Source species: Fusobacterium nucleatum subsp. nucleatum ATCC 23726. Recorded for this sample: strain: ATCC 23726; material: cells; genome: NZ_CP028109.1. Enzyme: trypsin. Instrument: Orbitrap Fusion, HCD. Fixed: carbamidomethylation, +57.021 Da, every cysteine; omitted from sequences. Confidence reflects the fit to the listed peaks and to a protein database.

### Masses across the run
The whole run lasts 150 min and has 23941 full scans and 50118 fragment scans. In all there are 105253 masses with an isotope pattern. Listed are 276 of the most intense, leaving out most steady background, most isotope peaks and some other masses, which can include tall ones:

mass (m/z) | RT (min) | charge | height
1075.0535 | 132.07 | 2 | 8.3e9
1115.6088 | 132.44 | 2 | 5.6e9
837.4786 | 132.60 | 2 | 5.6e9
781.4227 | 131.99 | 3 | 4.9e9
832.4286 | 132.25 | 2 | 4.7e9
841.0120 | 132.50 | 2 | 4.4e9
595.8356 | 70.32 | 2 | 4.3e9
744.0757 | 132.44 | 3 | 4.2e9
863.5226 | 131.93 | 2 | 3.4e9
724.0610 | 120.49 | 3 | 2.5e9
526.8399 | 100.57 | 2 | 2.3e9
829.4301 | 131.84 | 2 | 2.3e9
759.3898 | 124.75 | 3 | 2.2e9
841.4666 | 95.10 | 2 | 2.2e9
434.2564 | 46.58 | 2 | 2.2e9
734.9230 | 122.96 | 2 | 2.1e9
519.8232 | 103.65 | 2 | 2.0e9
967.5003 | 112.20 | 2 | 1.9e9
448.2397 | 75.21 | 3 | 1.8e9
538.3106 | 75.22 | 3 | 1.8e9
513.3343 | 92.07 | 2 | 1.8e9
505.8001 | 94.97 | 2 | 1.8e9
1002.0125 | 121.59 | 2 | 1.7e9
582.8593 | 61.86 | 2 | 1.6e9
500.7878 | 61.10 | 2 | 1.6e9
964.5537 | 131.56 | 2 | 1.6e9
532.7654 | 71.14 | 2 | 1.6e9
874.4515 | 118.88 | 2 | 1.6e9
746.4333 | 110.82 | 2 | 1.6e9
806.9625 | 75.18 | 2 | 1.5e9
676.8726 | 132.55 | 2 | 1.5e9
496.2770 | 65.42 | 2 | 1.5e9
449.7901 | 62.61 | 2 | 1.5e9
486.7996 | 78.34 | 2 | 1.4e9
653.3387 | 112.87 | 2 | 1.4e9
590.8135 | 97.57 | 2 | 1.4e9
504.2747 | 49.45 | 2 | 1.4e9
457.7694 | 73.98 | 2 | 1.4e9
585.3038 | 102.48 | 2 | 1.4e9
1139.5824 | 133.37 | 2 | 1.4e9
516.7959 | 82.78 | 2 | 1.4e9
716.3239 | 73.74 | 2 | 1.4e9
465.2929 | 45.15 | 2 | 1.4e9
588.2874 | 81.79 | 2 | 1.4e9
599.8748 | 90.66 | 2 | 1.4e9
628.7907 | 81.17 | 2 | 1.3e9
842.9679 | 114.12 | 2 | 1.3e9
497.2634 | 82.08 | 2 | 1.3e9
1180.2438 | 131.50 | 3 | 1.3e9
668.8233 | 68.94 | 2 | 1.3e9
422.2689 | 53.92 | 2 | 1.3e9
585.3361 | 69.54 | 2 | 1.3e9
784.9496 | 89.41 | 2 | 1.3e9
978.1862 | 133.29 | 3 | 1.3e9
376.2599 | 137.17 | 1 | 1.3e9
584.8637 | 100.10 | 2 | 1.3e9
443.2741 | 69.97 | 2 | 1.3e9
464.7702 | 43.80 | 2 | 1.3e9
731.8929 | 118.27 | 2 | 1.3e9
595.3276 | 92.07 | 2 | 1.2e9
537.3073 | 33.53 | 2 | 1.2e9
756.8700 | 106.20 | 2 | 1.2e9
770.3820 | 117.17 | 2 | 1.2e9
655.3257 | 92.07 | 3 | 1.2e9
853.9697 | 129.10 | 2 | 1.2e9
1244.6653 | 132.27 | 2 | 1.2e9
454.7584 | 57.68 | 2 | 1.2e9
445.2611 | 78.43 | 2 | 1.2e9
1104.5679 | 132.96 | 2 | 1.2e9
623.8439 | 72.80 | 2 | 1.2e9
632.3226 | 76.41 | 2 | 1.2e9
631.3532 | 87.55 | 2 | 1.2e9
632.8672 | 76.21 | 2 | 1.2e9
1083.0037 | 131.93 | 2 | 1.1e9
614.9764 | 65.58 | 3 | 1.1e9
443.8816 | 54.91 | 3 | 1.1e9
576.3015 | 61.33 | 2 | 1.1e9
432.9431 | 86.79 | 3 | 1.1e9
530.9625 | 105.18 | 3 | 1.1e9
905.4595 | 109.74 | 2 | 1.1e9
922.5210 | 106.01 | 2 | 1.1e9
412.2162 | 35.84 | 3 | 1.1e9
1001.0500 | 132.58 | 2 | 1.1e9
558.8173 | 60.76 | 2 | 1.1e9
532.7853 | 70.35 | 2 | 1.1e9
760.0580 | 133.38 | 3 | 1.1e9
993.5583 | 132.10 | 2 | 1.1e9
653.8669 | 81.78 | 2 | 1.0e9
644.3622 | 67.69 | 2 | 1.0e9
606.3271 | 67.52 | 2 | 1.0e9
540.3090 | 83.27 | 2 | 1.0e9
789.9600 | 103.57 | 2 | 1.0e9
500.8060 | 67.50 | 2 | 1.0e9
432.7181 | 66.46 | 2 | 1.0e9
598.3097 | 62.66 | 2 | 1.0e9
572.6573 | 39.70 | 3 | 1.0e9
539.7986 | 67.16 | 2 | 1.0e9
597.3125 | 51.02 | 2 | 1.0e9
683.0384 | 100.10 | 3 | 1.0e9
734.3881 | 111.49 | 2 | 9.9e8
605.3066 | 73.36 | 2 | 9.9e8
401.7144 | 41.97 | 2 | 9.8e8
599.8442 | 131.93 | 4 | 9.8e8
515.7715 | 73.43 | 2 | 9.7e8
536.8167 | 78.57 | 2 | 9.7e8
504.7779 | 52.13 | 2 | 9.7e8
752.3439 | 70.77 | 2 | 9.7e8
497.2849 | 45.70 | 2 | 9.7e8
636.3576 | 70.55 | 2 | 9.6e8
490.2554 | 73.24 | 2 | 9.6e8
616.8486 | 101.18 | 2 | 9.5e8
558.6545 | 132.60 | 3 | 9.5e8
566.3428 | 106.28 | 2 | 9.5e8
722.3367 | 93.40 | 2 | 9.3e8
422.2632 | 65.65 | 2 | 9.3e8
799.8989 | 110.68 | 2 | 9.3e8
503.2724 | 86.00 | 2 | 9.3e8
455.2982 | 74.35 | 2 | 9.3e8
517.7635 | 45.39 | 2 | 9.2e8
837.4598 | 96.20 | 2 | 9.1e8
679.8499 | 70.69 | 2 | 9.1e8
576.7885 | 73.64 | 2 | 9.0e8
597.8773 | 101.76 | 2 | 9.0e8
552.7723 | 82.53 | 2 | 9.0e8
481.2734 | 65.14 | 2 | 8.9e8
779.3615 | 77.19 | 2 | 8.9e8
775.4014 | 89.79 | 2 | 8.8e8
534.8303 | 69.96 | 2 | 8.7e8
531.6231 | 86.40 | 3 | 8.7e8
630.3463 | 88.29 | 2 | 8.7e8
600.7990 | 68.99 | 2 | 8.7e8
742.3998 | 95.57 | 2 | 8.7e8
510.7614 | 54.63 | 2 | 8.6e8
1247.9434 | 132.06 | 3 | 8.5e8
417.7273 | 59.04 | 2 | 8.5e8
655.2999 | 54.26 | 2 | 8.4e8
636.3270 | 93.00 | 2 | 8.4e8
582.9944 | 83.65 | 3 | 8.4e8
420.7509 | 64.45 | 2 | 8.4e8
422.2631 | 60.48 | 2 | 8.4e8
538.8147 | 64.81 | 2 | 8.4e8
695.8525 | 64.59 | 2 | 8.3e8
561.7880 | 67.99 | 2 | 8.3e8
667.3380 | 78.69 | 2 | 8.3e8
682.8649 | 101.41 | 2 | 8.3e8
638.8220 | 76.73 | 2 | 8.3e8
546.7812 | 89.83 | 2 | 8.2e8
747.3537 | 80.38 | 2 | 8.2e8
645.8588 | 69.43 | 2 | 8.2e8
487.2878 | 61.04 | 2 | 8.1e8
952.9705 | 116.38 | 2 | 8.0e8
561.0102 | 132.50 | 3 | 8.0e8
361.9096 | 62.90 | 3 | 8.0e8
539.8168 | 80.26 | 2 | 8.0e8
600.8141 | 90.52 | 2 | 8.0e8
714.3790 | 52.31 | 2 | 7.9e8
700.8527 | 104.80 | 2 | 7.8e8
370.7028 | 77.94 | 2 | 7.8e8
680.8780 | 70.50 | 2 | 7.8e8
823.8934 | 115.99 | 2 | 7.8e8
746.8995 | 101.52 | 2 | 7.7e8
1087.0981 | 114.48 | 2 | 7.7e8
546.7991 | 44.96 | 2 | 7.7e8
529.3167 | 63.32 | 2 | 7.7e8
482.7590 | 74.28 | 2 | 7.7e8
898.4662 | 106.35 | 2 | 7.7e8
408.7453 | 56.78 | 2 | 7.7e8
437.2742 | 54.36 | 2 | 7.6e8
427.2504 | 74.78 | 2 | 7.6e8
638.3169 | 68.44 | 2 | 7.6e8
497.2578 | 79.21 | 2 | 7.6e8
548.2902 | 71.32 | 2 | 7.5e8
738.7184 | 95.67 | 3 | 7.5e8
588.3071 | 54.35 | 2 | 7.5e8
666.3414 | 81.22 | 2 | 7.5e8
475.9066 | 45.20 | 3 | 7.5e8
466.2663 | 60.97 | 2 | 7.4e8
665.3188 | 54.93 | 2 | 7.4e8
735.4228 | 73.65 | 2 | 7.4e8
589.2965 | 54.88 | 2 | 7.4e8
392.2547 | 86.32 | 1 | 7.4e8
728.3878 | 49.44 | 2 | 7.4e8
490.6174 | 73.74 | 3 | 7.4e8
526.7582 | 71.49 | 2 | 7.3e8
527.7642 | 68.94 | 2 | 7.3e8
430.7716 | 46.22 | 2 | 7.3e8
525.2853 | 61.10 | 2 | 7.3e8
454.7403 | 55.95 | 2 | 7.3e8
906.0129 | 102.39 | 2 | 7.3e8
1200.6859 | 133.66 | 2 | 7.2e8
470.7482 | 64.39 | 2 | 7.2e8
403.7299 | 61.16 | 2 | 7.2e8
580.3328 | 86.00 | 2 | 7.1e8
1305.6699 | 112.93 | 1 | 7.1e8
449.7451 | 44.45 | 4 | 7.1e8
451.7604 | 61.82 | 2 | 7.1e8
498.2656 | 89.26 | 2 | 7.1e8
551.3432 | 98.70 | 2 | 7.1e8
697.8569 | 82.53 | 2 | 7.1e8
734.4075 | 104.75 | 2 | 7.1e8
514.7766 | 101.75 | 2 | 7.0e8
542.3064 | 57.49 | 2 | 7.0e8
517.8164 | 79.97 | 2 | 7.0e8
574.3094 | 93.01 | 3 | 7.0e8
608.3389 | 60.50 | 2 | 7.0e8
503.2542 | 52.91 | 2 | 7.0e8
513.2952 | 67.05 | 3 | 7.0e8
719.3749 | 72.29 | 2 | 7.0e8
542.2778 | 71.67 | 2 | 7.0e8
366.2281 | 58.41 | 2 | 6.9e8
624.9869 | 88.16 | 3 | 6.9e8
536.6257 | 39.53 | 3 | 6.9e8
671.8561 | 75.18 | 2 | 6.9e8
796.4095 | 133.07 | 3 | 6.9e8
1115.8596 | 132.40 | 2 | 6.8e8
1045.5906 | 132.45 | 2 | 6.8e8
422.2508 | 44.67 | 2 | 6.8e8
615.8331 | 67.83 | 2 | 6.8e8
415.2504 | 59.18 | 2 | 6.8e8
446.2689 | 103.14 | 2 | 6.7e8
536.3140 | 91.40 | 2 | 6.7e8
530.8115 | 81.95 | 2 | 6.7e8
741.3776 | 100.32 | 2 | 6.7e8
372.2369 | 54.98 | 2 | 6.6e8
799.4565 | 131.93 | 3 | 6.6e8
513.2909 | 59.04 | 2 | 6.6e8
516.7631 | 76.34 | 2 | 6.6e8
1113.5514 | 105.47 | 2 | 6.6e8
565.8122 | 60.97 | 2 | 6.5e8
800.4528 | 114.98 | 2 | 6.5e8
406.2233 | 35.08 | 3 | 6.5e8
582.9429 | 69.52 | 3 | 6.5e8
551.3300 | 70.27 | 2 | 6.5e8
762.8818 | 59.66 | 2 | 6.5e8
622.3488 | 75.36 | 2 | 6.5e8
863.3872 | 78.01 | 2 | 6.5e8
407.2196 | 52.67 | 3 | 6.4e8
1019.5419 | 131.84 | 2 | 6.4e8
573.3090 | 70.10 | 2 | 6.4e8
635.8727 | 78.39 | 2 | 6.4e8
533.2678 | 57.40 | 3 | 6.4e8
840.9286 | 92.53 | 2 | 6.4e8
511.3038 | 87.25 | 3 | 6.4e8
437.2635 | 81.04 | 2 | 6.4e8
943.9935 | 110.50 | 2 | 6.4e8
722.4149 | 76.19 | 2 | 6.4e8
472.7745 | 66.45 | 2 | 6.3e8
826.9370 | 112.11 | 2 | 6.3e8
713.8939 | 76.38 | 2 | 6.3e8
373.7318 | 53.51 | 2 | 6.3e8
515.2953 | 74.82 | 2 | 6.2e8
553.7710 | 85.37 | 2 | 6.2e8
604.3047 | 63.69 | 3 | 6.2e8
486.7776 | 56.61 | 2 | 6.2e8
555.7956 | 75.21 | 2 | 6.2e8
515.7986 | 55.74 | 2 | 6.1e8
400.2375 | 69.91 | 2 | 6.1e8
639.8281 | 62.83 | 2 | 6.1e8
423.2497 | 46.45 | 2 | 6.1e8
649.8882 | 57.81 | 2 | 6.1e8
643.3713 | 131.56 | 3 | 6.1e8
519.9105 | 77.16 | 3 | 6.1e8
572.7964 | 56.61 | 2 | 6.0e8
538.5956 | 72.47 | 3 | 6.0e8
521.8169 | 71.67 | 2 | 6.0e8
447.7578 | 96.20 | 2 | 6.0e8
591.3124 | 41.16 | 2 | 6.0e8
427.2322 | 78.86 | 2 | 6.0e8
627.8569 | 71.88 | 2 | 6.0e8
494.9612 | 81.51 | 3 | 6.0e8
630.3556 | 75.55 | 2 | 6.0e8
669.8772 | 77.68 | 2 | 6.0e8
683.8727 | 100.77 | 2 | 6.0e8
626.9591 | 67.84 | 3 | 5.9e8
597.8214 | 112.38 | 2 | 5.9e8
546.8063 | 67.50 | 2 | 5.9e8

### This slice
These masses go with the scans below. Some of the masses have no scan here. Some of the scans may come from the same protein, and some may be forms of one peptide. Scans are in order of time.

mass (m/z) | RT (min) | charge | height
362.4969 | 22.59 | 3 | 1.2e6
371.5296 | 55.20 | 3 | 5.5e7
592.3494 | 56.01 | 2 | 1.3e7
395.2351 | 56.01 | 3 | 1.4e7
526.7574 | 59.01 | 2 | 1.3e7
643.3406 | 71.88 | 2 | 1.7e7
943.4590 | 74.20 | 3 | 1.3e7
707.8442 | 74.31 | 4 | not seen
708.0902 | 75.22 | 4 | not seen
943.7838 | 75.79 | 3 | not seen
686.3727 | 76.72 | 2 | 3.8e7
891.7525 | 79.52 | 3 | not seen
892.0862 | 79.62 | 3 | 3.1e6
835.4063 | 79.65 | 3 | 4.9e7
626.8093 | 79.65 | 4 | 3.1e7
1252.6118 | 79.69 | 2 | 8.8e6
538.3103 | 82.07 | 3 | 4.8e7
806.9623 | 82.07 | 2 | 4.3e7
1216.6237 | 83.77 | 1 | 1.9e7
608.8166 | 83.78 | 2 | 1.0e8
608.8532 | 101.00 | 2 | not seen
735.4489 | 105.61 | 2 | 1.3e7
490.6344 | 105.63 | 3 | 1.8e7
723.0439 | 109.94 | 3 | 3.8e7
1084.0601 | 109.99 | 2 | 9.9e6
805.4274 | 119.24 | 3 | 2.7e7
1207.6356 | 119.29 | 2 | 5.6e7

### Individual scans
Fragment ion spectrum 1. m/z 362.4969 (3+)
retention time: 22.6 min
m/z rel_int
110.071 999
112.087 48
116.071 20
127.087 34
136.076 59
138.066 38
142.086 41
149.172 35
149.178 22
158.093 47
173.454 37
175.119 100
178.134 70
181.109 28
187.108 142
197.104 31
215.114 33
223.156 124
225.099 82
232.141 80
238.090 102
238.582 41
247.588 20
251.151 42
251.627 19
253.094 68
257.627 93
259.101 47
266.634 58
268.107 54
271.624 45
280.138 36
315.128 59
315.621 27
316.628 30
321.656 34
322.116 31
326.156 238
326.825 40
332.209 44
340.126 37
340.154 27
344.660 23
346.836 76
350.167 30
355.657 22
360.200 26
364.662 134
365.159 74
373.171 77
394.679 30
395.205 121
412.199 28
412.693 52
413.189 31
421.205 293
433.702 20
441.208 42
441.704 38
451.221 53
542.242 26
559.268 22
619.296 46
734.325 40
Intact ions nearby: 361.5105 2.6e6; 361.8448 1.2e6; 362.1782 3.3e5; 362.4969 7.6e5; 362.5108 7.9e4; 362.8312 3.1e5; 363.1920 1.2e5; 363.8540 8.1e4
Possible sequences:
1) DVHDSHYGR | 99%
From: DNA-directed RNA polymerase subunit beta (rpoB, Q8RHI6)
What each peak is: 110.071 [Imm-H]; 112.087 [Imm-R-17]; 136.076 [Imm-Y]; 158.093 [y1-17]; 175.119 [y1]; 187.108 [a2]; 215.114 [y2-17]; 232.141 [y2]; 266.634 [y4^2]; 322.116 [int HDS-18]; 340.126 [int HDS]; 395.205 [y3]; 619.296 [y5]; 734.325 [y6]

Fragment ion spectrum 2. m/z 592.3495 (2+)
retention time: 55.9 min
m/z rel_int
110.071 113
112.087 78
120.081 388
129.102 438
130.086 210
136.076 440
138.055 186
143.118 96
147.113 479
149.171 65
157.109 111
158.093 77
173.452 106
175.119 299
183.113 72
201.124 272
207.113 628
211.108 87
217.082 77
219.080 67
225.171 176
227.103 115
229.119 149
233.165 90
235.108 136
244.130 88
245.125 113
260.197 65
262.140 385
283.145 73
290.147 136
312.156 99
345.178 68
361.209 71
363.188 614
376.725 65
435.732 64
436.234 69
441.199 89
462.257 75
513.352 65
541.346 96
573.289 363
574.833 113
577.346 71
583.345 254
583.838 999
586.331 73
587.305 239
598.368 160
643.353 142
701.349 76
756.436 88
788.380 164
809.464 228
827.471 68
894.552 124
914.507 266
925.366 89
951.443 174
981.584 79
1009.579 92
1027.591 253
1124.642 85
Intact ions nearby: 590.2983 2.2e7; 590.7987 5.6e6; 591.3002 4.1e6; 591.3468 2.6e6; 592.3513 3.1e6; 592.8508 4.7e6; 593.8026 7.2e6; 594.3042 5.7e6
Possible sequences:
1) RISALGPGGLSR | 99%
From: DNA-directed RNA polymerase subunit beta (rpoB, Q8RHI6)
What each peak is: 112.087 [Imm-R-17]; 157.109 [y1-18]; 158.093 [y1-17]; 175.119 [y1]; 245.125 [y2-17]; 376.725 [b8^2]; 513.352 [a5]; 541.346 [b5]; 583.345 [prec-18^2]; 583.838 [prec-17^2]; 586.331 [y6]; 598.368 [b6]; 643.353 [y7]; 756.436 [y8]; 809.464 [b9]; 827.471 [y9]; 914.507 [y10]; 981.584 [a11]; 1009.579 [b11]; 1027.591 [y11]

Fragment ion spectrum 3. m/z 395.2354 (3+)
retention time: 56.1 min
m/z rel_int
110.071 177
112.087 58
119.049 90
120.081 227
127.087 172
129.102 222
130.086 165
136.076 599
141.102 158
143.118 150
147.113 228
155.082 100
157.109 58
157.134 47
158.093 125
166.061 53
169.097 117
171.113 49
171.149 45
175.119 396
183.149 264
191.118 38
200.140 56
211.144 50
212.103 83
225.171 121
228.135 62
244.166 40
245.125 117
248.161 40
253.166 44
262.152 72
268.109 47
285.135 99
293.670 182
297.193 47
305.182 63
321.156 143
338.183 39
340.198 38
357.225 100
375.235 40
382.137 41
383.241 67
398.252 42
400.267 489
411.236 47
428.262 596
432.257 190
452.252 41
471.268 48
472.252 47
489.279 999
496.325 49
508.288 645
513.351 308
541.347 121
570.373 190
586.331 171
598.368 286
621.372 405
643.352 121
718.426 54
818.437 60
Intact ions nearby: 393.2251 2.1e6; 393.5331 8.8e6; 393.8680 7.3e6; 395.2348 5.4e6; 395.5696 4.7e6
Same neutral mass as scan 2, in a different charge state and at about the same time. Recurring here: that scan's b5, b6, y1, y6 and y7.
Possible sequences:
1) RISALGPGGLSR | 99%
From: DNA-directed RNA polymerase subunit beta (rpoB, Q8RHI6)
What each peak is: 112.087 [Imm-R-17]; 127.087 [b2-17^2]; 157.109 [y1-18]; 158.093 [y1-17]; 175.119 [y1]; 212.103 [int GPG]; 228.135 [int GGL]; 245.125 [y2-17]; 253.166 [b2-17]; 262.152 [y2]; 293.670 [y6^2]; 340.198 [b3-17]; 357.225 [b3]; 375.235 [y3]; 400.267 [a4]; 411.236 [b4-17]; 428.262 [b4]; 432.257 [y4]; 471.268 [y5-18]; 472.252 [y5-17]; 489.279 [y5]; 513.351 [a5]; 541.347 [b5]; 570.373 [a6]; 586.331 [y6]; 598.368 [b6]; 643.352 [y7]

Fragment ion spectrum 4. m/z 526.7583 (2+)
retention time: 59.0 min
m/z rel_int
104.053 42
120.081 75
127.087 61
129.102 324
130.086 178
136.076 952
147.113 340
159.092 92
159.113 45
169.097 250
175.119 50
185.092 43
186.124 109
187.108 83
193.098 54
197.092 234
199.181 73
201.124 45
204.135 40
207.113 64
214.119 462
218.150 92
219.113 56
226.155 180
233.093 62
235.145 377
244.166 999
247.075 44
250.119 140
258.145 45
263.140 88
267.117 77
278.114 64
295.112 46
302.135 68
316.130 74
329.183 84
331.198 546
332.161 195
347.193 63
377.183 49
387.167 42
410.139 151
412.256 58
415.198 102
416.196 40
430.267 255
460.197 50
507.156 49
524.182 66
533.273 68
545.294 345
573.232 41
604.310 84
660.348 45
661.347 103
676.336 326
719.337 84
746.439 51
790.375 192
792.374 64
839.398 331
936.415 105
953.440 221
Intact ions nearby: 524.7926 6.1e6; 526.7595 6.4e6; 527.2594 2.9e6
Possible sequences:
1) VNYMDVSPK | 99%
From: DNA-directed RNA polymerase subunit beta (rpoB, Q8RHI6)
What each peak is: 104.053 [Imm-M]; 129.102 [y1-18]; 130.086 [y1-17]; 136.076 [Imm-Y]; 147.113 [y1]; 159.113 [int VS-28]; 169.097 [int VS-18]; 185.092 [int SP]; 186.124 [a2]; 187.108 [int VS]; 197.092 [b2-17]; 214.119 [b2]; 226.155 [y2-18]; 244.166 [y2]; 247.075 [int MD]; 250.119 [int NY-28]; 267.117 [int YM-28]; 278.114 [int NY]; 295.112 [int YM]; 302.135 [int DVS]; 331.198 [y3]; 377.183 [b3]; 410.139 [int YMD]; 412.256 [y4-18]; 430.267 [y4]; 524.182 [int NYMD]; 545.294 [y5]; 676.336 [y6]; 839.398 [y7]; 936.415 [y8-17]; 953.440 [y8]

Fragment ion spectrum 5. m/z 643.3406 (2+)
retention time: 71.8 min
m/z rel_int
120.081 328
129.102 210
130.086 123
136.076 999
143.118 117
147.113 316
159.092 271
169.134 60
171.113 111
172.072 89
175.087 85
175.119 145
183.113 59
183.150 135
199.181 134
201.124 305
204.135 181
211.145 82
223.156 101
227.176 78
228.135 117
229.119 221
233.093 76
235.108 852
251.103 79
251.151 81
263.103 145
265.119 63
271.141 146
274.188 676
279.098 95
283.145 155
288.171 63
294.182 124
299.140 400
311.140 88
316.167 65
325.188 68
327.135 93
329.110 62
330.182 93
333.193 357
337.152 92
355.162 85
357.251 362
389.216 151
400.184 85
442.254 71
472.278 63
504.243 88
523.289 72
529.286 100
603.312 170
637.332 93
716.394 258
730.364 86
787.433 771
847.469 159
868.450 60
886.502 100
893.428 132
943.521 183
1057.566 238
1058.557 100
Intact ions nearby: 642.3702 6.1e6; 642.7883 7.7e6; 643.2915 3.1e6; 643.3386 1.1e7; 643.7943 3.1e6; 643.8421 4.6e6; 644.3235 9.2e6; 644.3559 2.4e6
Possible sequences:
1) VENGVALVDDVR | 99%
From: DNA-directed RNA polymerase subunit beta (rpoB, Q8RHI6)
What each peak is: 175.119 [y1]; 201.124 [a2]; 228.135 [int GVA]; 229.119 [b2]; 271.141 [int NGV]; 274.188 [y2]; 389.216 [y3]; 400.184 [b4]; 504.243 [y4]; 529.286 [y10^2]; 603.312 [y5]; 716.394 [y6]; 787.433 [y7]; 886.502 [y8]; 943.521 [y9]; 1057.566 [y10]

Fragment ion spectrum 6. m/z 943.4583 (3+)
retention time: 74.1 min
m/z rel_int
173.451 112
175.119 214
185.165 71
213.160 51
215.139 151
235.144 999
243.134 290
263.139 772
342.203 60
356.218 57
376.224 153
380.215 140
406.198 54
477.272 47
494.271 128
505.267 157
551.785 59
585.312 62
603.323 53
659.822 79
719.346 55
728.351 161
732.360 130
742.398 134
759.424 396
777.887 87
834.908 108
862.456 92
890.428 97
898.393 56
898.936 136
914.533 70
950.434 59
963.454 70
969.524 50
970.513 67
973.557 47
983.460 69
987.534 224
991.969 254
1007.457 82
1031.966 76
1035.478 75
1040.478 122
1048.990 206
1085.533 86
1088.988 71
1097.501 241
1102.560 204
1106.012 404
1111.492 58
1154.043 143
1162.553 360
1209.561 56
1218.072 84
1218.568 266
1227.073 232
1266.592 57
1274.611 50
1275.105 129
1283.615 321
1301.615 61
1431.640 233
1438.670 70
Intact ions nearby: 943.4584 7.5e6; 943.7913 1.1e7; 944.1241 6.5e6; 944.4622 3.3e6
Possible sequences:
1) YVIELNNGEQNVHTDDIDNLSNRR | 99%
From: DNA-directed RNA polymerase subunit beta (rpoB, Q8RHI6)
What each peak is: 175.119 [y1]; 185.165 [int VI-28]; 213.160 [int VI]; 215.139 [int IE-28]; 235.144 [a2]; 243.134 [int IE]; 263.139 [b2]; 342.203 [int VIE]; 356.218 [int IEL]; 376.224 [b3]; 380.215 [y6^2]; 477.272 [a4]; 494.271 [y8^2]; 505.267 [b4]; 551.785 [y9^2]; 659.822 [y11^2]; 719.346 [y12-18^2]; 728.351 [y12^2]; 742.398 [y6-17]; 759.424 [y6]; 777.887 [y13^2]; 834.908 [y14^2]; 890.428 [y15-17^2]; 898.936 [y15^2]; 963.454 [y16^2]; 969.524 [y8-18]; 970.513 [y8-17]; 983.460 [y17-17^2]; 987.534 [y8]; 991.969 [y17^2]; 1035.478 [b18^2]; 1040.478 [y18-17^2]; 1048.990 [y18^2]; 1085.533 [y9-17]; 1097.501 [y19-17^2]; 1102.560 [y9]; 1106.012 [y19^2]; 1154.043 [y20-17^2]; 1162.553 [y20^2]; 1218.072 [y21-18^2]; 1218.568 [y21-17^2]; 1227.073 [y21^2]; 1274.611 [b11]; 1275.105 [y22-17^2]; 1283.615 [y22^2]; 1301.615 [y11-17]; 1438.670 [y12-17]

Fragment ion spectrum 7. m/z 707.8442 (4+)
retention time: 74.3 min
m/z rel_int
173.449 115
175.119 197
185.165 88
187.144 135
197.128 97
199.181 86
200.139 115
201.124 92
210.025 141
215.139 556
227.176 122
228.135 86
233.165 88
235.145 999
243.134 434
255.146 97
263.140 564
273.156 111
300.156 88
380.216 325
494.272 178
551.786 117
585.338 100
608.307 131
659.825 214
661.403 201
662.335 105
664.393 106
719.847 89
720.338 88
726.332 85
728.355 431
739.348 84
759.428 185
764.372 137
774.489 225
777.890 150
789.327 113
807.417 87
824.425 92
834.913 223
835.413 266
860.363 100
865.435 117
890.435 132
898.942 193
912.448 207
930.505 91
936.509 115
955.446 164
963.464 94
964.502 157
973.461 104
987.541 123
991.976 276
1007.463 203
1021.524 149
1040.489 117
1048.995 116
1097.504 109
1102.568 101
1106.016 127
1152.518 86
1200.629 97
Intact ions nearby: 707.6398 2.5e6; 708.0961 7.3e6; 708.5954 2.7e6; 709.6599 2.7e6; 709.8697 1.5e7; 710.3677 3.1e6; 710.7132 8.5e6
The same neutral mass as scan 6, in a different charge state and at about the same time. Shared peaks include scan 6's y12^2, y13^2, y14^2, y15^2, y16^2, y17^2, y18^2 and y19^2.
Possible sequences:
1) YVIELNNGEQNVHTDDIDNLSNRR | 99%
From: DNA-directed RNA polymerase subunit beta (rpoB, Q8RHI6)
What each peak is: 175.119 [y1]; 200.139 [int LN-28]; 201.124 [int LS]; 215.139 [int IE-28]; 228.135 [int LN]; 235.145 [a2]; 243.134 [int IE]; 263.140 [b2]; 380.216 [y6^2]; 494.272 [y8^2]; 551.786 [y9^2]; 659.825 [y11^2]; 719.847 [y12-17^2]; 728.355 [y12^2]; 759.428 [y6]; 777.890 [y13^2]; 834.913 [y14^2]; 835.413 [y14^2 isotope]; 890.435 [y15-17^2]; 898.942 [y15^2]; 963.464 [y16^2]; 987.541 [y8]; 991.976 [y17^2]; 1040.489 [y18-17^2]; 1048.995 [y18^2]; 1097.504 [y19-17^2]; 1102.568 [y9]; 1106.016 [y19^2]

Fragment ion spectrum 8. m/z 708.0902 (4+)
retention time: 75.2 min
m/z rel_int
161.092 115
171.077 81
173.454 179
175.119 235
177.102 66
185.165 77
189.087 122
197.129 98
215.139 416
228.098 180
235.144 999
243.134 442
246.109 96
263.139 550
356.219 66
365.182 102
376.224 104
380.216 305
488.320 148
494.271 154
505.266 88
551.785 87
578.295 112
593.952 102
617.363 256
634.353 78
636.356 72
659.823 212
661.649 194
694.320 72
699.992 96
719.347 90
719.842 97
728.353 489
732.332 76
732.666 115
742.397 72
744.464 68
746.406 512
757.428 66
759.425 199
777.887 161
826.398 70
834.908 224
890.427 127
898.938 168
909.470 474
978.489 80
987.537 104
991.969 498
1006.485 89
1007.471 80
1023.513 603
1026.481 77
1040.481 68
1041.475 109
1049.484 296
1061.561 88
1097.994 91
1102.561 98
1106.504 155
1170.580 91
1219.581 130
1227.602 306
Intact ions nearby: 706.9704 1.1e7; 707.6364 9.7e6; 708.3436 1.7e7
Relative to scan 6, this peptide measures about 0.98 Da heavier. The peaks in common include that scan's y9, y9^2, y11^2, y12^2, y13^2, y14^2, y15^2 and y17^2. Shifted by that mass, divided by the ion's charge: scan 6's y18^2 to 1049.484, y19^2 to 1106.504.
Possible sequences:
1) YVIELNN(deam)GEQNVHTDDIDNLSNRR | 98%
From: DNA-directed RNA polymerase subunit beta (rpoB, Q8RHI6)
What each peak is: 175.119 [y1]; 215.139 [int IE-28]; 235.144 [a2]; 243.134 [int IE]; 263.139 [b2]; 356.219 [int IEL]; 376.224 [b3]; 380.216 [y6^2]; 494.271 [y8^2]; 505.266 [b4]; 551.785 [y9^2]; 659.823 [y11^2]; 661.649 [y17^3]; 699.992 [y18^3]; 719.347 [y12-18^2]; 719.842 [y12-17^2]; 728.353 [y12^2]; 742.397 [y6-17]; 759.425 [y6]; 777.887 [y13^2]; 826.398 [y14-17^2]; 834.908 [y14^2]; 890.427 [y15-17^2]; 898.938 [y15^2]; 987.537 [y8]; 991.969 [y17^2]; 1040.481 [y18-18^2]; 1049.484 [y18^2]; 1097.994 [y19-17^2]; 1102.561 [y9]; 1106.504 [y19^2]

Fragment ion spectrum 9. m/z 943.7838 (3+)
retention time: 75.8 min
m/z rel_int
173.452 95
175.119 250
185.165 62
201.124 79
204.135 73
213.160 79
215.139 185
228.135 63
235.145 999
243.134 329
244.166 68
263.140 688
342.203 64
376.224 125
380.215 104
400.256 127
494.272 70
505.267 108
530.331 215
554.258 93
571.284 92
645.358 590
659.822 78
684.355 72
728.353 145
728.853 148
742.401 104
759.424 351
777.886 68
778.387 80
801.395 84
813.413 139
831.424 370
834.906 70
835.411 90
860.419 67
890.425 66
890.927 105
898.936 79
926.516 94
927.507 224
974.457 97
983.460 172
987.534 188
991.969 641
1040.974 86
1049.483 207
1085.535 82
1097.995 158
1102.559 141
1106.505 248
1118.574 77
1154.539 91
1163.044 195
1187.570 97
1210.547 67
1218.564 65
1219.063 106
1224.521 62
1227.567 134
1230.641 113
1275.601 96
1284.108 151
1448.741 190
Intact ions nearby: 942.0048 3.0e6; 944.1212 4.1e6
The same neutral mass as scan 8, at another charge. Shared peaks include that scan's y11^2, y12^2, y13^2, y14^2, y15^2, y17^2, y18^2 and y19^2.
Possible sequences:
1) YVIELNN(deam)GEQNVHTDDIDNLSNRR | 99%
From: DNA-directed RNA polymerase subunit beta (rpoB, Q8RHI6)
What each peak is: 175.119 [y1]; 185.165 [int VI-28]; 201.124 [int LS]; 213.160 [int VI]; 215.139 [int IE-28]; 228.135 [int LN]; 235.145 [a2]; 243.134 [int IE]; 263.140 [b2]; 342.203 [int VIE]; 376.224 [b3]; 380.215 [y6^2]; 494.272 [y8^2]; 505.267 [b4]; 659.822 [y11^2]; 728.353 [y12^2]; 728.853 [y12^2 isotope]; 742.401 [y6-17]; 759.424 [y6]; 777.886 [y13^2]; 778.387 [y13^2 isotope]; 834.906 [y14^2]; 835.411 [y14^2 isotope]; 890.425 [y15-17^2]; 890.927 [y15-17^2 isotope]; 898.936 [y15^2]; 983.460 [y17-17^2]; 987.534 [y8]; 991.969 [y17^2]; 1040.974 [y18-17^2]; 1049.483 [y18^2]; 1085.535 [y9-17]; 1097.995 [y19-17^2]; 1102.559 [y9]; 1106.505 [y19^2]; 1154.539 [y20-17^2]; 1163.044 [y20^2]; 1218.564 [y21-18^2]; 1219.063 [y21-17^2]; 1227.567 [y21^2]; 1284.108 [y22^2]

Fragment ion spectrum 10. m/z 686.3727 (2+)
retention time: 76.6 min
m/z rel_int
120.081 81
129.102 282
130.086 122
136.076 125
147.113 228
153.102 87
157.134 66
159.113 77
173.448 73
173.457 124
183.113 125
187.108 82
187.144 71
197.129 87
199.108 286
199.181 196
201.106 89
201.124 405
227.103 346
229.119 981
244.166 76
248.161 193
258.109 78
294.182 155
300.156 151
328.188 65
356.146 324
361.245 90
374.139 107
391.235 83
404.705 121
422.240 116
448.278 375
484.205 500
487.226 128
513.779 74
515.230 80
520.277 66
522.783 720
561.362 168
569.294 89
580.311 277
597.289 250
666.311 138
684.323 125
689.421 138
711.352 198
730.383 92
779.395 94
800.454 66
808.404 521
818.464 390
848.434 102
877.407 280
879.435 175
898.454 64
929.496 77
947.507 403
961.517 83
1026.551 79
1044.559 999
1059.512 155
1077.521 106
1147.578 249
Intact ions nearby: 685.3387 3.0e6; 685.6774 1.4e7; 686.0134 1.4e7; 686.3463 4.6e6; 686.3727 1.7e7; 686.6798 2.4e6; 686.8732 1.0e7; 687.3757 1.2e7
Possible sequences:
1) LDVPEEQISLTK | 99%
From: DNA-directed RNA polymerase subunit beta (rpoB, Q8RHI6)
What each peak is: 129.102 [y1-18]; 130.086 [y1-17]; 147.113 [y1]; 197.129 [int VP]; 199.108 [int PE-28]; 201.124 [a2]; 227.103 [int PE]; 229.119 [b2]; 248.161 [y2]; 258.109 [int EQ]; 328.188 [b3]; 356.146 [int PEE]; 361.245 [y3]; 448.278 [y4]; 484.205 [int PEEQ]; 513.779 [y9-18^2]; 522.783 [y9^2]; 561.362 [y5]; 597.289 [int PEEQI]; 684.323 [int PEEQIS]; 689.421 [y6]; 800.454 [y7-18]; 818.464 [y7]; 929.496 [y8-18]; 947.507 [y8]; 1026.551 [y9-18]; 1044.559 [y9]

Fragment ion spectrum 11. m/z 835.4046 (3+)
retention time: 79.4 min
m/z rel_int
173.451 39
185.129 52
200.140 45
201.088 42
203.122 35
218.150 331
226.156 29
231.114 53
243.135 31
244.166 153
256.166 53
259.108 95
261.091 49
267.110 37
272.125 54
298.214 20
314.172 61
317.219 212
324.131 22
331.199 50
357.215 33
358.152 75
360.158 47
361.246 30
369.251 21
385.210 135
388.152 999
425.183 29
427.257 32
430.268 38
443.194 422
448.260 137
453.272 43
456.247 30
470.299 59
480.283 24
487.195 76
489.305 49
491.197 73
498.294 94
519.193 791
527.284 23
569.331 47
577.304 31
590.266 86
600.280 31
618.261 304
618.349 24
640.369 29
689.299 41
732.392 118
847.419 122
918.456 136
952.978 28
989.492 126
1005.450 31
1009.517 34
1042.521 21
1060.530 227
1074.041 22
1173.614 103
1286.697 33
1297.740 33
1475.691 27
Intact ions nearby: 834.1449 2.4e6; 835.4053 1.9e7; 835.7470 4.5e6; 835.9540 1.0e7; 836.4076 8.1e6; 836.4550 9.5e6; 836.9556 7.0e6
Against scan 4, this peptide measures about 1451.69 Da heavier. Shared peaks include that scan's y2, y3 and y4.
Possible sequences:
1) YGHEIVEIEPERVNYMDVSPK | 90%
From: DNA-directed RNA polymerase subunit beta (rpoB, Q8RHI6)
What each peak is: 226.156 [y2-18]; 244.166 [y2]; 314.172 [y3-17]; 331.199 [y3]; 358.152 [b3]; 430.268 [y4]; 487.195 [b4]; 527.284 [y5-18]; 600.280 [b5]; 952.978 [y16^2]; 1009.517 [y17^2]; 1074.041 [y18^2]

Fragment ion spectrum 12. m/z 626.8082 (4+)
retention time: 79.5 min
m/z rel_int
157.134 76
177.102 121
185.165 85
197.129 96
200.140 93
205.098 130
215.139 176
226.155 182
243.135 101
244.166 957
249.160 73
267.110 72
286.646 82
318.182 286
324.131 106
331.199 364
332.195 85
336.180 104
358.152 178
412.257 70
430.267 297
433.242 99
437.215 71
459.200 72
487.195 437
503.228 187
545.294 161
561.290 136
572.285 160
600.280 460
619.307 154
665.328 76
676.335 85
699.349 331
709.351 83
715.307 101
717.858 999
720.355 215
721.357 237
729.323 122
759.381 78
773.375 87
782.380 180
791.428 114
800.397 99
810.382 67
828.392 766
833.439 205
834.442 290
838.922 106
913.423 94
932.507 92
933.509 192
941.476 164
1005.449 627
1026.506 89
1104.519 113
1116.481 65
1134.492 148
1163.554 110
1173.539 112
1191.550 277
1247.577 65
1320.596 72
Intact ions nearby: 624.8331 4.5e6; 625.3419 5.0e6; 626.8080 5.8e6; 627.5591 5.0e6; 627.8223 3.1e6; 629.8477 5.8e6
The same neutral mass as scan 11, in a different charge state and at about the same time. Shared peaks include scan 11's b3, b4, b5, y2, y3 and y4.
Possible sequences:
1) YGHEIVEIEPERVNYMDVSPK | 99%
From: DNA-directed RNA polymerase subunit beta (rpoB, Q8RHI6)
What each peak is: 215.139 [int EI-28]; 226.155 [y2-18]; 243.135 [int EI]; 244.166 [y2]; 267.110 [int HE]; 324.131 [int GHE]; 331.199 [y3]; 358.152 [b3]; 412.257 [y4-18]; 430.267 [y4]; 437.215 [int GHEI]; 459.200 [a4]; 487.195 [b4]; 545.294 [y5]; 572.285 [a5]; 600.280 [b5]; 676.335 [y6]; 699.349 [b6]; 709.351 [y12-17^2]; 717.858 [y12^2]; 759.381 [int PERVNY]; 773.375 [y13-18^2]; 782.380 [y13^2]; 800.397 [a7]; 810.382 [b7-18]; 828.392 [b7]; 838.922 [y14^2]; 941.476 [b8]
Probably mixed in: GFIVLTGETGAGK (2+), giving 205.098 [b2]; 318.182 [b3]; 332.195 [y4]; 433.242 [y5]; 619.307 [y7]; 720.355 [y8]; 833.439 [y9]; 932.507 [y10]

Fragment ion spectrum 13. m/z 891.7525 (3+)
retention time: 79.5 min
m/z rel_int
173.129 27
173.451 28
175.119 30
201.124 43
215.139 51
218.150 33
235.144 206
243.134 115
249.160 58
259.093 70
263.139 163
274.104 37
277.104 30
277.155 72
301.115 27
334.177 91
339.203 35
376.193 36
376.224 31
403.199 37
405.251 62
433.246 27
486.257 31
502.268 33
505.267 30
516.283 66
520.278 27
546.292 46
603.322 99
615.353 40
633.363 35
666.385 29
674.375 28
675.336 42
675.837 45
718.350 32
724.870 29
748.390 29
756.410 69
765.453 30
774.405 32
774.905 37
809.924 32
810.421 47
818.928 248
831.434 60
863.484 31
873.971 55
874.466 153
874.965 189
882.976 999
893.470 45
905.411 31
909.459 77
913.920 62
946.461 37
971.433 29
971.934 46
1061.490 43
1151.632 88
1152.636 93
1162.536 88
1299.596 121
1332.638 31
Relative to scan 9, the neutral mass is about 156.09 Da lighter. Shared peaks include that scan's b2, b3, b4 and y1. Moved by the same mass, divided by the ion's charge: scan 9's y6 to 603.322 (y5 here), y8 to 831.434 (y7 here), y9 to 946.461 (y8 here), y17^2 to 913.920 (y16^2 here), y18^2 to 971.433 (y17^2 here).
Possible sequences:
1) YVIELNN(deam)GEQNVHTDDIDNLSNR | 95%
From: DNA-directed RNA polymerase subunit beta (rpoB, Q8RHI6)
What each peak is: 175.119 [y1]; 235.144 [a2]; 263.139 [b2]; 376.193 [y3]; 376.224 [b3]; 505.267 [b4]; 603.322 [y5]; 718.350 [y6]; 831.434 [y7]; 905.411 [y16-17^2]; 913.920 [y16^2]; 946.461 [y8]; 971.433 [y17^2]; 971.934 [y17^2 isotope]; 1061.490 [y9]; 1162.536 [y10]; 1299.596 [y11]

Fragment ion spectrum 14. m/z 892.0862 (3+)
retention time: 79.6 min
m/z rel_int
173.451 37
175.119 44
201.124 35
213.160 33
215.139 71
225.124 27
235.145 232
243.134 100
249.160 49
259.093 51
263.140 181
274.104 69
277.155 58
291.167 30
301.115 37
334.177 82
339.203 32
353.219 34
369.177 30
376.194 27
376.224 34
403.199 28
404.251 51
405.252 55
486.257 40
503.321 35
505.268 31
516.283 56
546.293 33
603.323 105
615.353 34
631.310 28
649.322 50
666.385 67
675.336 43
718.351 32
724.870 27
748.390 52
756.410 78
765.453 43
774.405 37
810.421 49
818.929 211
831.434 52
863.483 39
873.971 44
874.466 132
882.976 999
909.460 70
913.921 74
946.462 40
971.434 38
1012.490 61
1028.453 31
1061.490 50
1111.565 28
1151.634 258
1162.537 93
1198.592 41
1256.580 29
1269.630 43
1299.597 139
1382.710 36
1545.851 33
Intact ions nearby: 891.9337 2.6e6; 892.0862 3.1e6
Possible sequences:
1) YVIELNN(deam)GEQNVHTDDIDNLSNR isolated at M+1 | 85%
2) another sequence or form | 15%
From: DNA-directed RNA polymerase subunit beta (rpoB, Q8RHI6)
What each peak is: 175.119 [y1]; 235.145 [a2]; 263.140 [b2]; 376.194 [y3]; 376.224 [b3]; 505.268 [b4]; 603.323 [y5]; 718.351 [y6]; 831.434 [y7]; 913.921 [y16^2]; 946.462 [y8]; 971.434 [y17^2]; 1028.453 [y18^2]; 1061.490 [y9]; 1162.537 [y10]; 1299.597 [y11]

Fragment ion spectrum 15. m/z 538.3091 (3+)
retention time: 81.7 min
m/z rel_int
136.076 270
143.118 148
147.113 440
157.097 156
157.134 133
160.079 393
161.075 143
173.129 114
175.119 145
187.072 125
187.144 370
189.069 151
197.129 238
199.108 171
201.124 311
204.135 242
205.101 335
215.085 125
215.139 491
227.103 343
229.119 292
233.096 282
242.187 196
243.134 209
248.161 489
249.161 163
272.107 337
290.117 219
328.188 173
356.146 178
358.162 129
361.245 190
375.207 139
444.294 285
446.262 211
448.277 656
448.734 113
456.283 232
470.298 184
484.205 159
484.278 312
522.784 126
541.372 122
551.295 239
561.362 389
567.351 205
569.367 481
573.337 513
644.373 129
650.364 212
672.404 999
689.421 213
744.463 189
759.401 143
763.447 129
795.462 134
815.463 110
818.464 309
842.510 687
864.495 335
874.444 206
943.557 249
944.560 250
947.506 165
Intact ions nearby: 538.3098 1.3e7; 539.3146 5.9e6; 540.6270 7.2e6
Relative to scan 10, this peptide measures about 241.17 Da heavier. Recurring here: scan 10's y2, y3, y4, y5, y6, y7, y8 and y9^2. Moved by the same mass: scan 10's b2 to 470.298 (b4 here), b3 to 569.367 (b5 here).
Possible sequences:
1) LKLDVPEEQISLTK | 99%
From: DNA-directed RNA polymerase subunit beta (rpoB, Q8RHI6)
What each peak is: 147.113 [y1]; 242.187 [b2]; 248.161 [y2]; 328.188 [int LDV]; 356.146 [int PEE]; 361.245 [y3]; 448.277 [y4]; 456.283 [int KLDV]; 470.298 [b4]; 484.205 [int PEEQ]; 522.784 [y9^2]; 541.372 [a5]; 561.362 [y5]; 569.367 [b5]; 689.421 [y6]; 795.462 [b7]; 818.464 [y7]; 947.506 [y8]

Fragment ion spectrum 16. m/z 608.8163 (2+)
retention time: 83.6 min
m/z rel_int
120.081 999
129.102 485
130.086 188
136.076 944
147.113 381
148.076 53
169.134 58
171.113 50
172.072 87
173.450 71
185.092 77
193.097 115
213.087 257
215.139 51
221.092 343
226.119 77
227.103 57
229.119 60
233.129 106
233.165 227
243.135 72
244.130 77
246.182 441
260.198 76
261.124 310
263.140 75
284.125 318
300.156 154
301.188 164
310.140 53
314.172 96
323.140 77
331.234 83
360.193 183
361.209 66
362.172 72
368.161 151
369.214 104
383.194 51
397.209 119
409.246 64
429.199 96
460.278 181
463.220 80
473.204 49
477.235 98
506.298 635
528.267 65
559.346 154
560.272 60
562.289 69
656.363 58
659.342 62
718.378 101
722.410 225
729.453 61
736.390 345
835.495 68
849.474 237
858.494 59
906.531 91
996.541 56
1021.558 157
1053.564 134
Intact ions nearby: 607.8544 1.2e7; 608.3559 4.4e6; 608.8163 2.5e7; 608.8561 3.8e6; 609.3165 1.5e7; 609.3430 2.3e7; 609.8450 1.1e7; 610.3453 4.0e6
Possible sequences:
1) YGFIETPYVK | 99%
From: DNA-directed RNA polymerase subunit beta (rpoB, Q8RHI6)
What each peak is: 120.081 [Imm-F]; 129.102 [y1-18]; 130.086 [y1-17]; 136.076 [Imm-Y]; 147.113 [y1]; 193.097 [a2]; 215.139 [int IE-28]; 221.092 [b2]; 233.129 [int PY-28]; 243.135 [int IE]; 246.182 [y2]; 261.124 [int PY]; 263.140 [int YV]; 360.193 [int PYV]; 362.172 [int TPY]; 368.161 [b3]; 409.246 [y3]; 506.298 [y4]; 718.378 [y6-18]; 736.390 [y6]; 849.474 [y7]; 996.541 [y8]; 1053.564 [y9]
Probably mixed in: KDIEAVVEALK (2+), giving 244.130 [b2]; 260.198 [y2]; 331.234 [y3]; 460.278 [y4]; 559.346 [y5]; 656.363 [b6]; 729.453 [y7]; 858.494 [y8]

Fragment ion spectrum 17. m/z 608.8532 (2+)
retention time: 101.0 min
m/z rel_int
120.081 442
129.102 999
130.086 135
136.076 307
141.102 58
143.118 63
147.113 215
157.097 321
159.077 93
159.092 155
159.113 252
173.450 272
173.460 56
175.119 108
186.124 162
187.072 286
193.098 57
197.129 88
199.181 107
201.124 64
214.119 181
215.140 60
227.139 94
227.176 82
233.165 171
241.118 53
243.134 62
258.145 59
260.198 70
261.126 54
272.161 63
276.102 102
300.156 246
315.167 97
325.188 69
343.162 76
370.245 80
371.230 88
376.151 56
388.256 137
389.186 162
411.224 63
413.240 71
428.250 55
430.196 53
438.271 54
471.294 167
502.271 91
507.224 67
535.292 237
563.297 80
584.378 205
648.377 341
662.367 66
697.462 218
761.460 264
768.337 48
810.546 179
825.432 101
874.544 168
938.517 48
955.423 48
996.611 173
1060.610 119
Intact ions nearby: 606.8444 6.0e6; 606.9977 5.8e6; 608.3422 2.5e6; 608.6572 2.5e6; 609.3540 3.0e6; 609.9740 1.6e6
Possible sequences:
1) GVGELLLM(ox)QIK | 99%
From: DNA-directed RNA polymerase subunit beta (rpoB, Q8RHI6)
What each peak is: 129.102 [a2]; 130.086 [y1-17]; 147.113 [y1]; 157.097 [b2]; 186.124 [a3]; 214.119 [b3]; 260.198 [y2]; 300.156 [int GEL]; 315.167 [a4]; 343.162 [b4]; 370.245 [y3-18]; 371.230 [y3-17]; 388.256 [y3]; 389.186 [int LM(ox)Q]; 413.240 [int GELL]; 471.294 [y4-64]; 502.271 [int LLM(ox)Q]; 535.292 [y4]; 584.378 [y5-64]; 648.377 [y5]; 697.462 [y6-64]; 761.460 [y6]; 810.546 [y7-64]; 874.544 [y7]; 996.611 [y9-64]; 1060.610 [y9]

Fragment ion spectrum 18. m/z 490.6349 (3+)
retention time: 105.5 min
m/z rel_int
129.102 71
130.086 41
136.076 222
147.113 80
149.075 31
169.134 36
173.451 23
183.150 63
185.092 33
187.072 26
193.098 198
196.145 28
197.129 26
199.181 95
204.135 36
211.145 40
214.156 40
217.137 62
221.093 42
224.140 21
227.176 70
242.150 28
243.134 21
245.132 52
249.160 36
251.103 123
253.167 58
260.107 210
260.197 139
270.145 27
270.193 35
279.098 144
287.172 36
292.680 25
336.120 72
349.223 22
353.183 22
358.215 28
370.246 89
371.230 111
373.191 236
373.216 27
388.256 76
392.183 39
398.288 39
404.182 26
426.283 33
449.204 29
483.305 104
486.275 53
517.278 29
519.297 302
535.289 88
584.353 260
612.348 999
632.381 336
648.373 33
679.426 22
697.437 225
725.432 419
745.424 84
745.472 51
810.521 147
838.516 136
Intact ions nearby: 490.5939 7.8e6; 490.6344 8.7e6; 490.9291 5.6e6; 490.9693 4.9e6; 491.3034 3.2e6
Compared with scan 17, the neutral mass is about 253.19 Da heavier. The peaks in common include scan 17's y1, y2 and y3.
Possible sequences:
1) IRGVGELLLMQIK | 99%
From: DNA-directed RNA polymerase subunit beta (rpoB, Q8RHI6)
What each peak is: 129.102 [y1-18]; 130.086 [y1-17]; 147.113 [y1]; 187.072 [int GE]; 199.181 [int LL-28]; 214.156 [int QI-28]; 217.137 [int LM-28]; 227.176 [int LL]; 242.150 [int QI]; 243.134 [int EL]; 245.132 [int LM]; 253.167 [b2-17]; 260.107 [int MQ]; 260.197 [y2]; 270.193 [b2]; 358.215 [int LLM]; 370.246 [y3-18]; 371.230 [y3-17]; 373.191 [int LMQ]; 388.256 [y3]; 398.288 [a4]; 426.283 [b4]; 483.305 [b5]; 486.275 [int LLMQ]; 519.297 [y4]; 584.353 [a6]; 612.348 [b6]; 632.381 [y5]; 697.437 [a7]; 725.432 [b7]; 745.472 [y6]; 810.521 [a8]; 838.516 [b8]

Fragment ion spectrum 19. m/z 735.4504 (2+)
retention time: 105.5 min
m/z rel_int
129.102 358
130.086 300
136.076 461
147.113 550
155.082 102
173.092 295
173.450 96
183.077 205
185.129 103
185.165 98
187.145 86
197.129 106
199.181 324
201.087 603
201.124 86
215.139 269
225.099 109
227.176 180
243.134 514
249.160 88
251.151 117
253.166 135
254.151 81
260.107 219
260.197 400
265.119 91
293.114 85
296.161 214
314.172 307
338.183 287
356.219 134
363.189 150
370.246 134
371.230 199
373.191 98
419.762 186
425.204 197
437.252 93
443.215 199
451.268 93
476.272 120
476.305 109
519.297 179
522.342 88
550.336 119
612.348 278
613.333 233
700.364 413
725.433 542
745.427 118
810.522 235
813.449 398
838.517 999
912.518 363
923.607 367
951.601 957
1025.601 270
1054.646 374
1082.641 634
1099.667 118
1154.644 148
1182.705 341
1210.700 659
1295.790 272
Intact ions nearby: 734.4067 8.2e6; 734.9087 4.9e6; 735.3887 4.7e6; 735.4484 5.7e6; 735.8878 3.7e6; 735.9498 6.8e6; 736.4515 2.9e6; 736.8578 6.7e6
Same neutral mass as scan 18, in a different charge state and at about the same time. Shared peaks include scan 18's b6, b7, b8, y1, y2 and y4.
Possible sequences:
1) IRGVGELLLMQIK | 99%
From: DNA-directed RNA polymerase subunit beta (rpoB, Q8RHI6)
What each peak is: 129.102 [y1-18]; 130.086 [y1-17]; 147.113 [y1]; 253.166 [b2-17]; 260.197 [y2]; 356.219 [int ELL]; 370.246 [y3-18]; 371.230 [y3-17]; 373.191 [int LMQ]; 419.762 [b8^2]; 476.305 [b9^2]; 519.297 [y4]; 612.348 [b6]; 725.433 [b7]; 810.522 [a8]; 838.517 [b8]; 923.607 [a9]; 951.601 [b9]; 1054.646 [a10]; 1082.641 [b10]; 1182.705 [y11-18]; 1210.700 [b11]
Probably mixed in: EALELVISHLTDK (2+), giving 201.087 [b2]; 314.172 [b3]; 363.189 [y3]; 443.215 [b4]; 476.272 [y4]; 613.333 [y5]; 700.364 [y6]; 813.449 [y7]; 912.518 [y8]; 1025.601 [y9]; 1154.644 [y10]

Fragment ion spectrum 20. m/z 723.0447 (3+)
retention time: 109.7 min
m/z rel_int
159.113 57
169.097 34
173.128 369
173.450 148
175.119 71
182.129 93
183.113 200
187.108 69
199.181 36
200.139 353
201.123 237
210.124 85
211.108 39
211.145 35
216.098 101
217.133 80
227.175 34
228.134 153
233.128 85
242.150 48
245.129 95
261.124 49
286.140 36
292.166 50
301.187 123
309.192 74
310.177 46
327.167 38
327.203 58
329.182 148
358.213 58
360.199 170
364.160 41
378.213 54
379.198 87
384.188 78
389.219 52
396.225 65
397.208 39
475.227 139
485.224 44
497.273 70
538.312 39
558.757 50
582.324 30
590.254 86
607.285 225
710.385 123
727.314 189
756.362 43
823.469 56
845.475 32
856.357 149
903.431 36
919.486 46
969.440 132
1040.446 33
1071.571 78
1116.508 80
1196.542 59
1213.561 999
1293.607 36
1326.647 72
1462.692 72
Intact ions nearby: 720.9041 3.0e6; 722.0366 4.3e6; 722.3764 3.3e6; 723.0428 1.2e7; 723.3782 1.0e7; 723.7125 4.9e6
Possible sequences:
1) QVVSVSAGLIPFLEHDDANR | 99%
From: DNA-directed RNA polymerase subunit beta (rpoB, Q8RHI6)
What each peak is: 159.113 [int VS-28]; 169.097 [int VS-18]; 175.119 [y1]; 187.108 [int VS]; 199.181 [int LI-28]; 200.139 [a2]; 210.124 [b2-18]; 211.108 [b2-17]; 211.145 [int IP]; 216.098 [int SAG]; 217.133 [int PF-28]; 227.175 [int LI]; 228.134 [b2]; 242.150 [int AGL]; 245.129 [int PF]; 309.192 [b3-18]; 310.177 [b3-17]; 327.203 [b3]; 329.182 [int SAGL]; 358.213 [int IPF]; 360.199 [y3]; 364.160 [y6^2]; 396.225 [b4-18]; 397.208 [b4-17]; 475.227 [y4]; 485.224 [y8^2]; 558.757 [y9^2]; 582.324 [b6-18]; 590.254 [y5]; 607.285 [y10^2]; 710.385 [b8-18]; 727.314 [y6]; 823.469 [b9-18]; 856.357 [y7]; 969.440 [y8]; 1116.508 [y9]; 1196.542 [y10-17]; 1213.561 [y10]; 1326.647 [y11]

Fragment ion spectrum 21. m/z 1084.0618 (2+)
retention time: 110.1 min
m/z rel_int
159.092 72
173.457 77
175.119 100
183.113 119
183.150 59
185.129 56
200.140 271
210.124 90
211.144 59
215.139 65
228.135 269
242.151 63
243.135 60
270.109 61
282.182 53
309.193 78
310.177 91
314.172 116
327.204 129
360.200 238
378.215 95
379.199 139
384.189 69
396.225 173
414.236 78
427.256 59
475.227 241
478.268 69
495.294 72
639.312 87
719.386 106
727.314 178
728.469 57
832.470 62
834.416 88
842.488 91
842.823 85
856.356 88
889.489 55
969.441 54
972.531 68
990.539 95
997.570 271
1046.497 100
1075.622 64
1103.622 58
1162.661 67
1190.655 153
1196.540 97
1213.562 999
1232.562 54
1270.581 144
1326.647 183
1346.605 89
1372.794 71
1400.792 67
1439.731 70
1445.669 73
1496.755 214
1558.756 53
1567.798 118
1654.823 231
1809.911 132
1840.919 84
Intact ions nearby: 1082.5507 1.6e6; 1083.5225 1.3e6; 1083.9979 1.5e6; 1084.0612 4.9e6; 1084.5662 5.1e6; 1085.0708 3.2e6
The same neutral mass as scan 20, in a different charge state and at about the same time. Shared peaks include scan 20's y1, y3, y4, y6, y7, y8, y10 and y11.
Possible sequences:
1) QVVSVSAGLIPFLEHDDANR | 98%
From: DNA-directed RNA polymerase subunit beta (rpoB, Q8RHI6)
What each peak is: 175.119 [y1]; 183.150 [int IP-28]; 200.140 [a2]; 210.124 [b2-18]; 211.144 [int IP]; 215.139 [int LE-28]; 228.135 [b2]; 242.151 [int AGL]; 243.135 [int LE]; 309.193 [b3-18]; 310.177 [b3-17]; 327.204 [b3]; 360.200 [y3]; 396.225 [b4-18]; 414.236 [b4]; 475.227 [y4]; 495.294 [b5-18]; 727.314 [y6]; 856.356 [y7]; 969.441 [y8]; 1196.540 [y10-17]; 1213.562 [y10]; 1326.647 [y11]; 1439.731 [y12]; 1496.755 [y13]; 1567.798 [y14]; 1654.823 [y15]; 1840.919 [y17]
Probably mixed in: LGLNVLLVNGEPDQMTEIGR (2+), giving 834.416 [y7]; 1046.497 [y9]; 1232.562 [y11]; 1346.605 [y12]; 1445.669 [y13]; 1558.756 [y14]

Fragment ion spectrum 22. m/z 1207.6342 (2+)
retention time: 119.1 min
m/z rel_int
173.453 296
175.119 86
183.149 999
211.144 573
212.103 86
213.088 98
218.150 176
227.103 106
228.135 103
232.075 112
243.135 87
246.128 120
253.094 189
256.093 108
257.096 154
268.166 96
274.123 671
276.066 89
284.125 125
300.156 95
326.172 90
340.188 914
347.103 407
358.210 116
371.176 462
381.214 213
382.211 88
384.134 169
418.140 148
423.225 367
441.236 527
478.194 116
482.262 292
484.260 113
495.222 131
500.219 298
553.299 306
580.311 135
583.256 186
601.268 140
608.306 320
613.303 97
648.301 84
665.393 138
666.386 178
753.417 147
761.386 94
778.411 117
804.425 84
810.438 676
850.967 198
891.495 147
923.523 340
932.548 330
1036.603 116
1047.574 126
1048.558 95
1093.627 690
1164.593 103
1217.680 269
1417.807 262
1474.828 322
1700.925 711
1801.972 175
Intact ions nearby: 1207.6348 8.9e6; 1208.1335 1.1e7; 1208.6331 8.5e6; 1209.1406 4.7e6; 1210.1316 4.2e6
Possible sequences:
1) ICPIETPEGPNIGLIGSLATYAK | 99%
From: DNA-directed RNA polymerase subunit beta (rpoB, Q8RHI6)
What each peak is: 183.149 [int PI-28]; 211.144 [int PI]; 212.103 [int PN]; 218.150 [y2]; 227.103 [int PE]; 228.135 [int NI]; 243.135 [int IE]; 246.128 [a2]; 274.123 [b2]; 284.125 [int PEG]; 340.188 [int PIE]; 371.176 [b3]; 381.214 [y3]; 382.211 [int GPNI]; 441.236 [int PIET]; 482.262 [y4]; 484.260 [b4]; 495.222 [int PEGPN]; 500.219 [int CPIE]; 553.299 [y5]; 608.306 [int PEGPNI]; 613.303 [b5]; 666.386 [y6]; 753.417 [y7]; 810.438 [y8]; 850.967 [y17^2]; 923.523 [y9]; 1036.603 [y10]; 1093.627 [y11]; 1417.807 [y14]; 1474.828 [y15]; 1700.925 [y17]; 1801.972 [y18]

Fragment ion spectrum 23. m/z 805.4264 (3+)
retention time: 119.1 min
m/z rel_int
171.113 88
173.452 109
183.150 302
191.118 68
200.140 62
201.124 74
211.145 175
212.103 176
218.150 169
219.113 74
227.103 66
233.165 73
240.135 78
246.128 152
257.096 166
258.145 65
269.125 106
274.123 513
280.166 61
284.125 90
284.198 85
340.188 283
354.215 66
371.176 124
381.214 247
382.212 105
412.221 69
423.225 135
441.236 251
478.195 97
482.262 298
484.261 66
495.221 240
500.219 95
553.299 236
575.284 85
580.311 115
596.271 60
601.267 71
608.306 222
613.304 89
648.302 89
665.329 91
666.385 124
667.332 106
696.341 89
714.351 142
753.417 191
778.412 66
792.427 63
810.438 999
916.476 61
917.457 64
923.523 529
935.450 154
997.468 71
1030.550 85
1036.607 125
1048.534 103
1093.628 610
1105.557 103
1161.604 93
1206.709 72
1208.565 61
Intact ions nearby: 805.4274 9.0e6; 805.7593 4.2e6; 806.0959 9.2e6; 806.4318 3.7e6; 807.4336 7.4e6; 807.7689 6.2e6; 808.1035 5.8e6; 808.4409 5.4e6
The same neutral mass as scan 22, in a different charge state and at about the same time. The peaks in common include scan 22's y4, y5, y6, y7, y8, y9, y10 and y11.
Possible sequences:
1) ICPIETPEGPNIGLIGSLATYAK | 99%
From: DNA-directed RNA polymerase subunit beta (rpoB, Q8RHI6)
What each peak is: 171.113 [int IG]; 183.150 [int PI-28]; 200.140 [y2-18]; 201.124 [y2-17]; 211.145 [int PI]; 212.103 [int PN]; 218.150 [y2]; 227.103 [int PE]; 240.135 [int IGS-18]; 246.128 [a2]; 258.145 [int IGS]; 269.125 [int GPN]; 274.123 [b2]; 284.125 [int PEG]; 284.198 [int IGL]; 340.188 [int PIE]; 371.176 [b3]; 381.214 [y3]; 382.212 [int GPNI]; 441.236 [int PIET]; 482.262 [y4]; 484.261 [b4]; 495.221 [int PEGPN]; 500.219 [int CPIE]; 553.299 [y5]; 608.306 [int PEGPNI]; 613.304 [b5]; 666.385 [y6]; 667.332 [int PIETPE]; 696.341 [b6-18]; 714.351 [b6]; 753.417 [y7]; 792.427 [y8-18]; 810.438 [y8]; 923.523 [y9]; 997.468 [b9]; 1036.607 [y10]; 1093.628 [y11]; 1206.709 [y12]; 1208.565 [b11]

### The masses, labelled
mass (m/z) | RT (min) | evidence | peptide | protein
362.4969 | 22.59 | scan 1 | DVHDSHYGR | rpoB
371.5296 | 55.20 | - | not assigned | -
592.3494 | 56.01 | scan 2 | RISALGPGGLSR | rpoB
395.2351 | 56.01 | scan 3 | RISALGPGGLSR | rpoB
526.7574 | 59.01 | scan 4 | VNYMDVSPK | rpoB
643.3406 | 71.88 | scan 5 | VENGVALVDDVR | rpoB
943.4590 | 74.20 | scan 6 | YVIELNNGEQNVHTDDIDNLSNRR | rpoB
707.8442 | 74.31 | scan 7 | YVIELNNGEQNVHTDDIDNLSNRR | rpoB
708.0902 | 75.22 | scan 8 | YVIELNN(deam)GEQNVHTDDIDNLSNRR | rpoB
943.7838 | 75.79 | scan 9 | YVIELNN(deam)GEQNVHTDDIDNLSNRR | rpoB
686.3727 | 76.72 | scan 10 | LDVPEEQISLTK | rpoB
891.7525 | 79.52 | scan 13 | YVIELNN(deam)GEQNVHTDDIDNLSNR | rpoB
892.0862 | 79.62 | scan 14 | YVIELNN(deam)GEQNVHTDDIDNLSNR isolated at M+1 | rpoB
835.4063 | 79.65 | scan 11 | YGHEIVEIEPERVNYMDVSPK | rpoB
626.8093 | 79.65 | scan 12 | YGHEIVEIEPERVNYMDVSPK | rpoB
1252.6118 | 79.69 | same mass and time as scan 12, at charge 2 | YGHEIVEIEPERVNYMDVSPK | rpoB
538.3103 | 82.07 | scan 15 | LKLDVPEEQISLTK | rpoB
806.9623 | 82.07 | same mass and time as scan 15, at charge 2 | LKLDVPEEQISLTK | rpoB
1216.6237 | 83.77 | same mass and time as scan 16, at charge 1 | YGFIETPYVK | rpoB
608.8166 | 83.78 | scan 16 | YGFIETPYVK | rpoB
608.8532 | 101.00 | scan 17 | GVGELLLM(ox)QIK | rpoB
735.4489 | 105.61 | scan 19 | IRGVGELLLMQIK | rpoB
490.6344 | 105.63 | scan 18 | IRGVGELLLMQIK | rpoB
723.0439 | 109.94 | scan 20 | QVVSVSAGLIPFLEHDDANR | rpoB
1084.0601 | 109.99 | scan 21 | QVVSVSAGLIPFLEHDDANR | rpoB
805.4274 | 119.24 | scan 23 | ICPIETPEGPNIGLIGSLATYAK | rpoB
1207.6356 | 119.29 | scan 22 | ICPIETPEGPNIGLIGSLATYAK | rpoB

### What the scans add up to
- Scans 1, 2, 3, 4, 5, 6, 7, 8, 9, 10, 11, 12, 13, 14, 15, 16, 17, 18, 19, 20, 21, 22 and 23: 14 peptides of DNA-directed RNA polymerase subunit beta (rpoB, Q8RHI6). These scans cover residues 365-378, 387-423, 487-498, 507-538, 542-563 and 596-636 of its 1184 residues.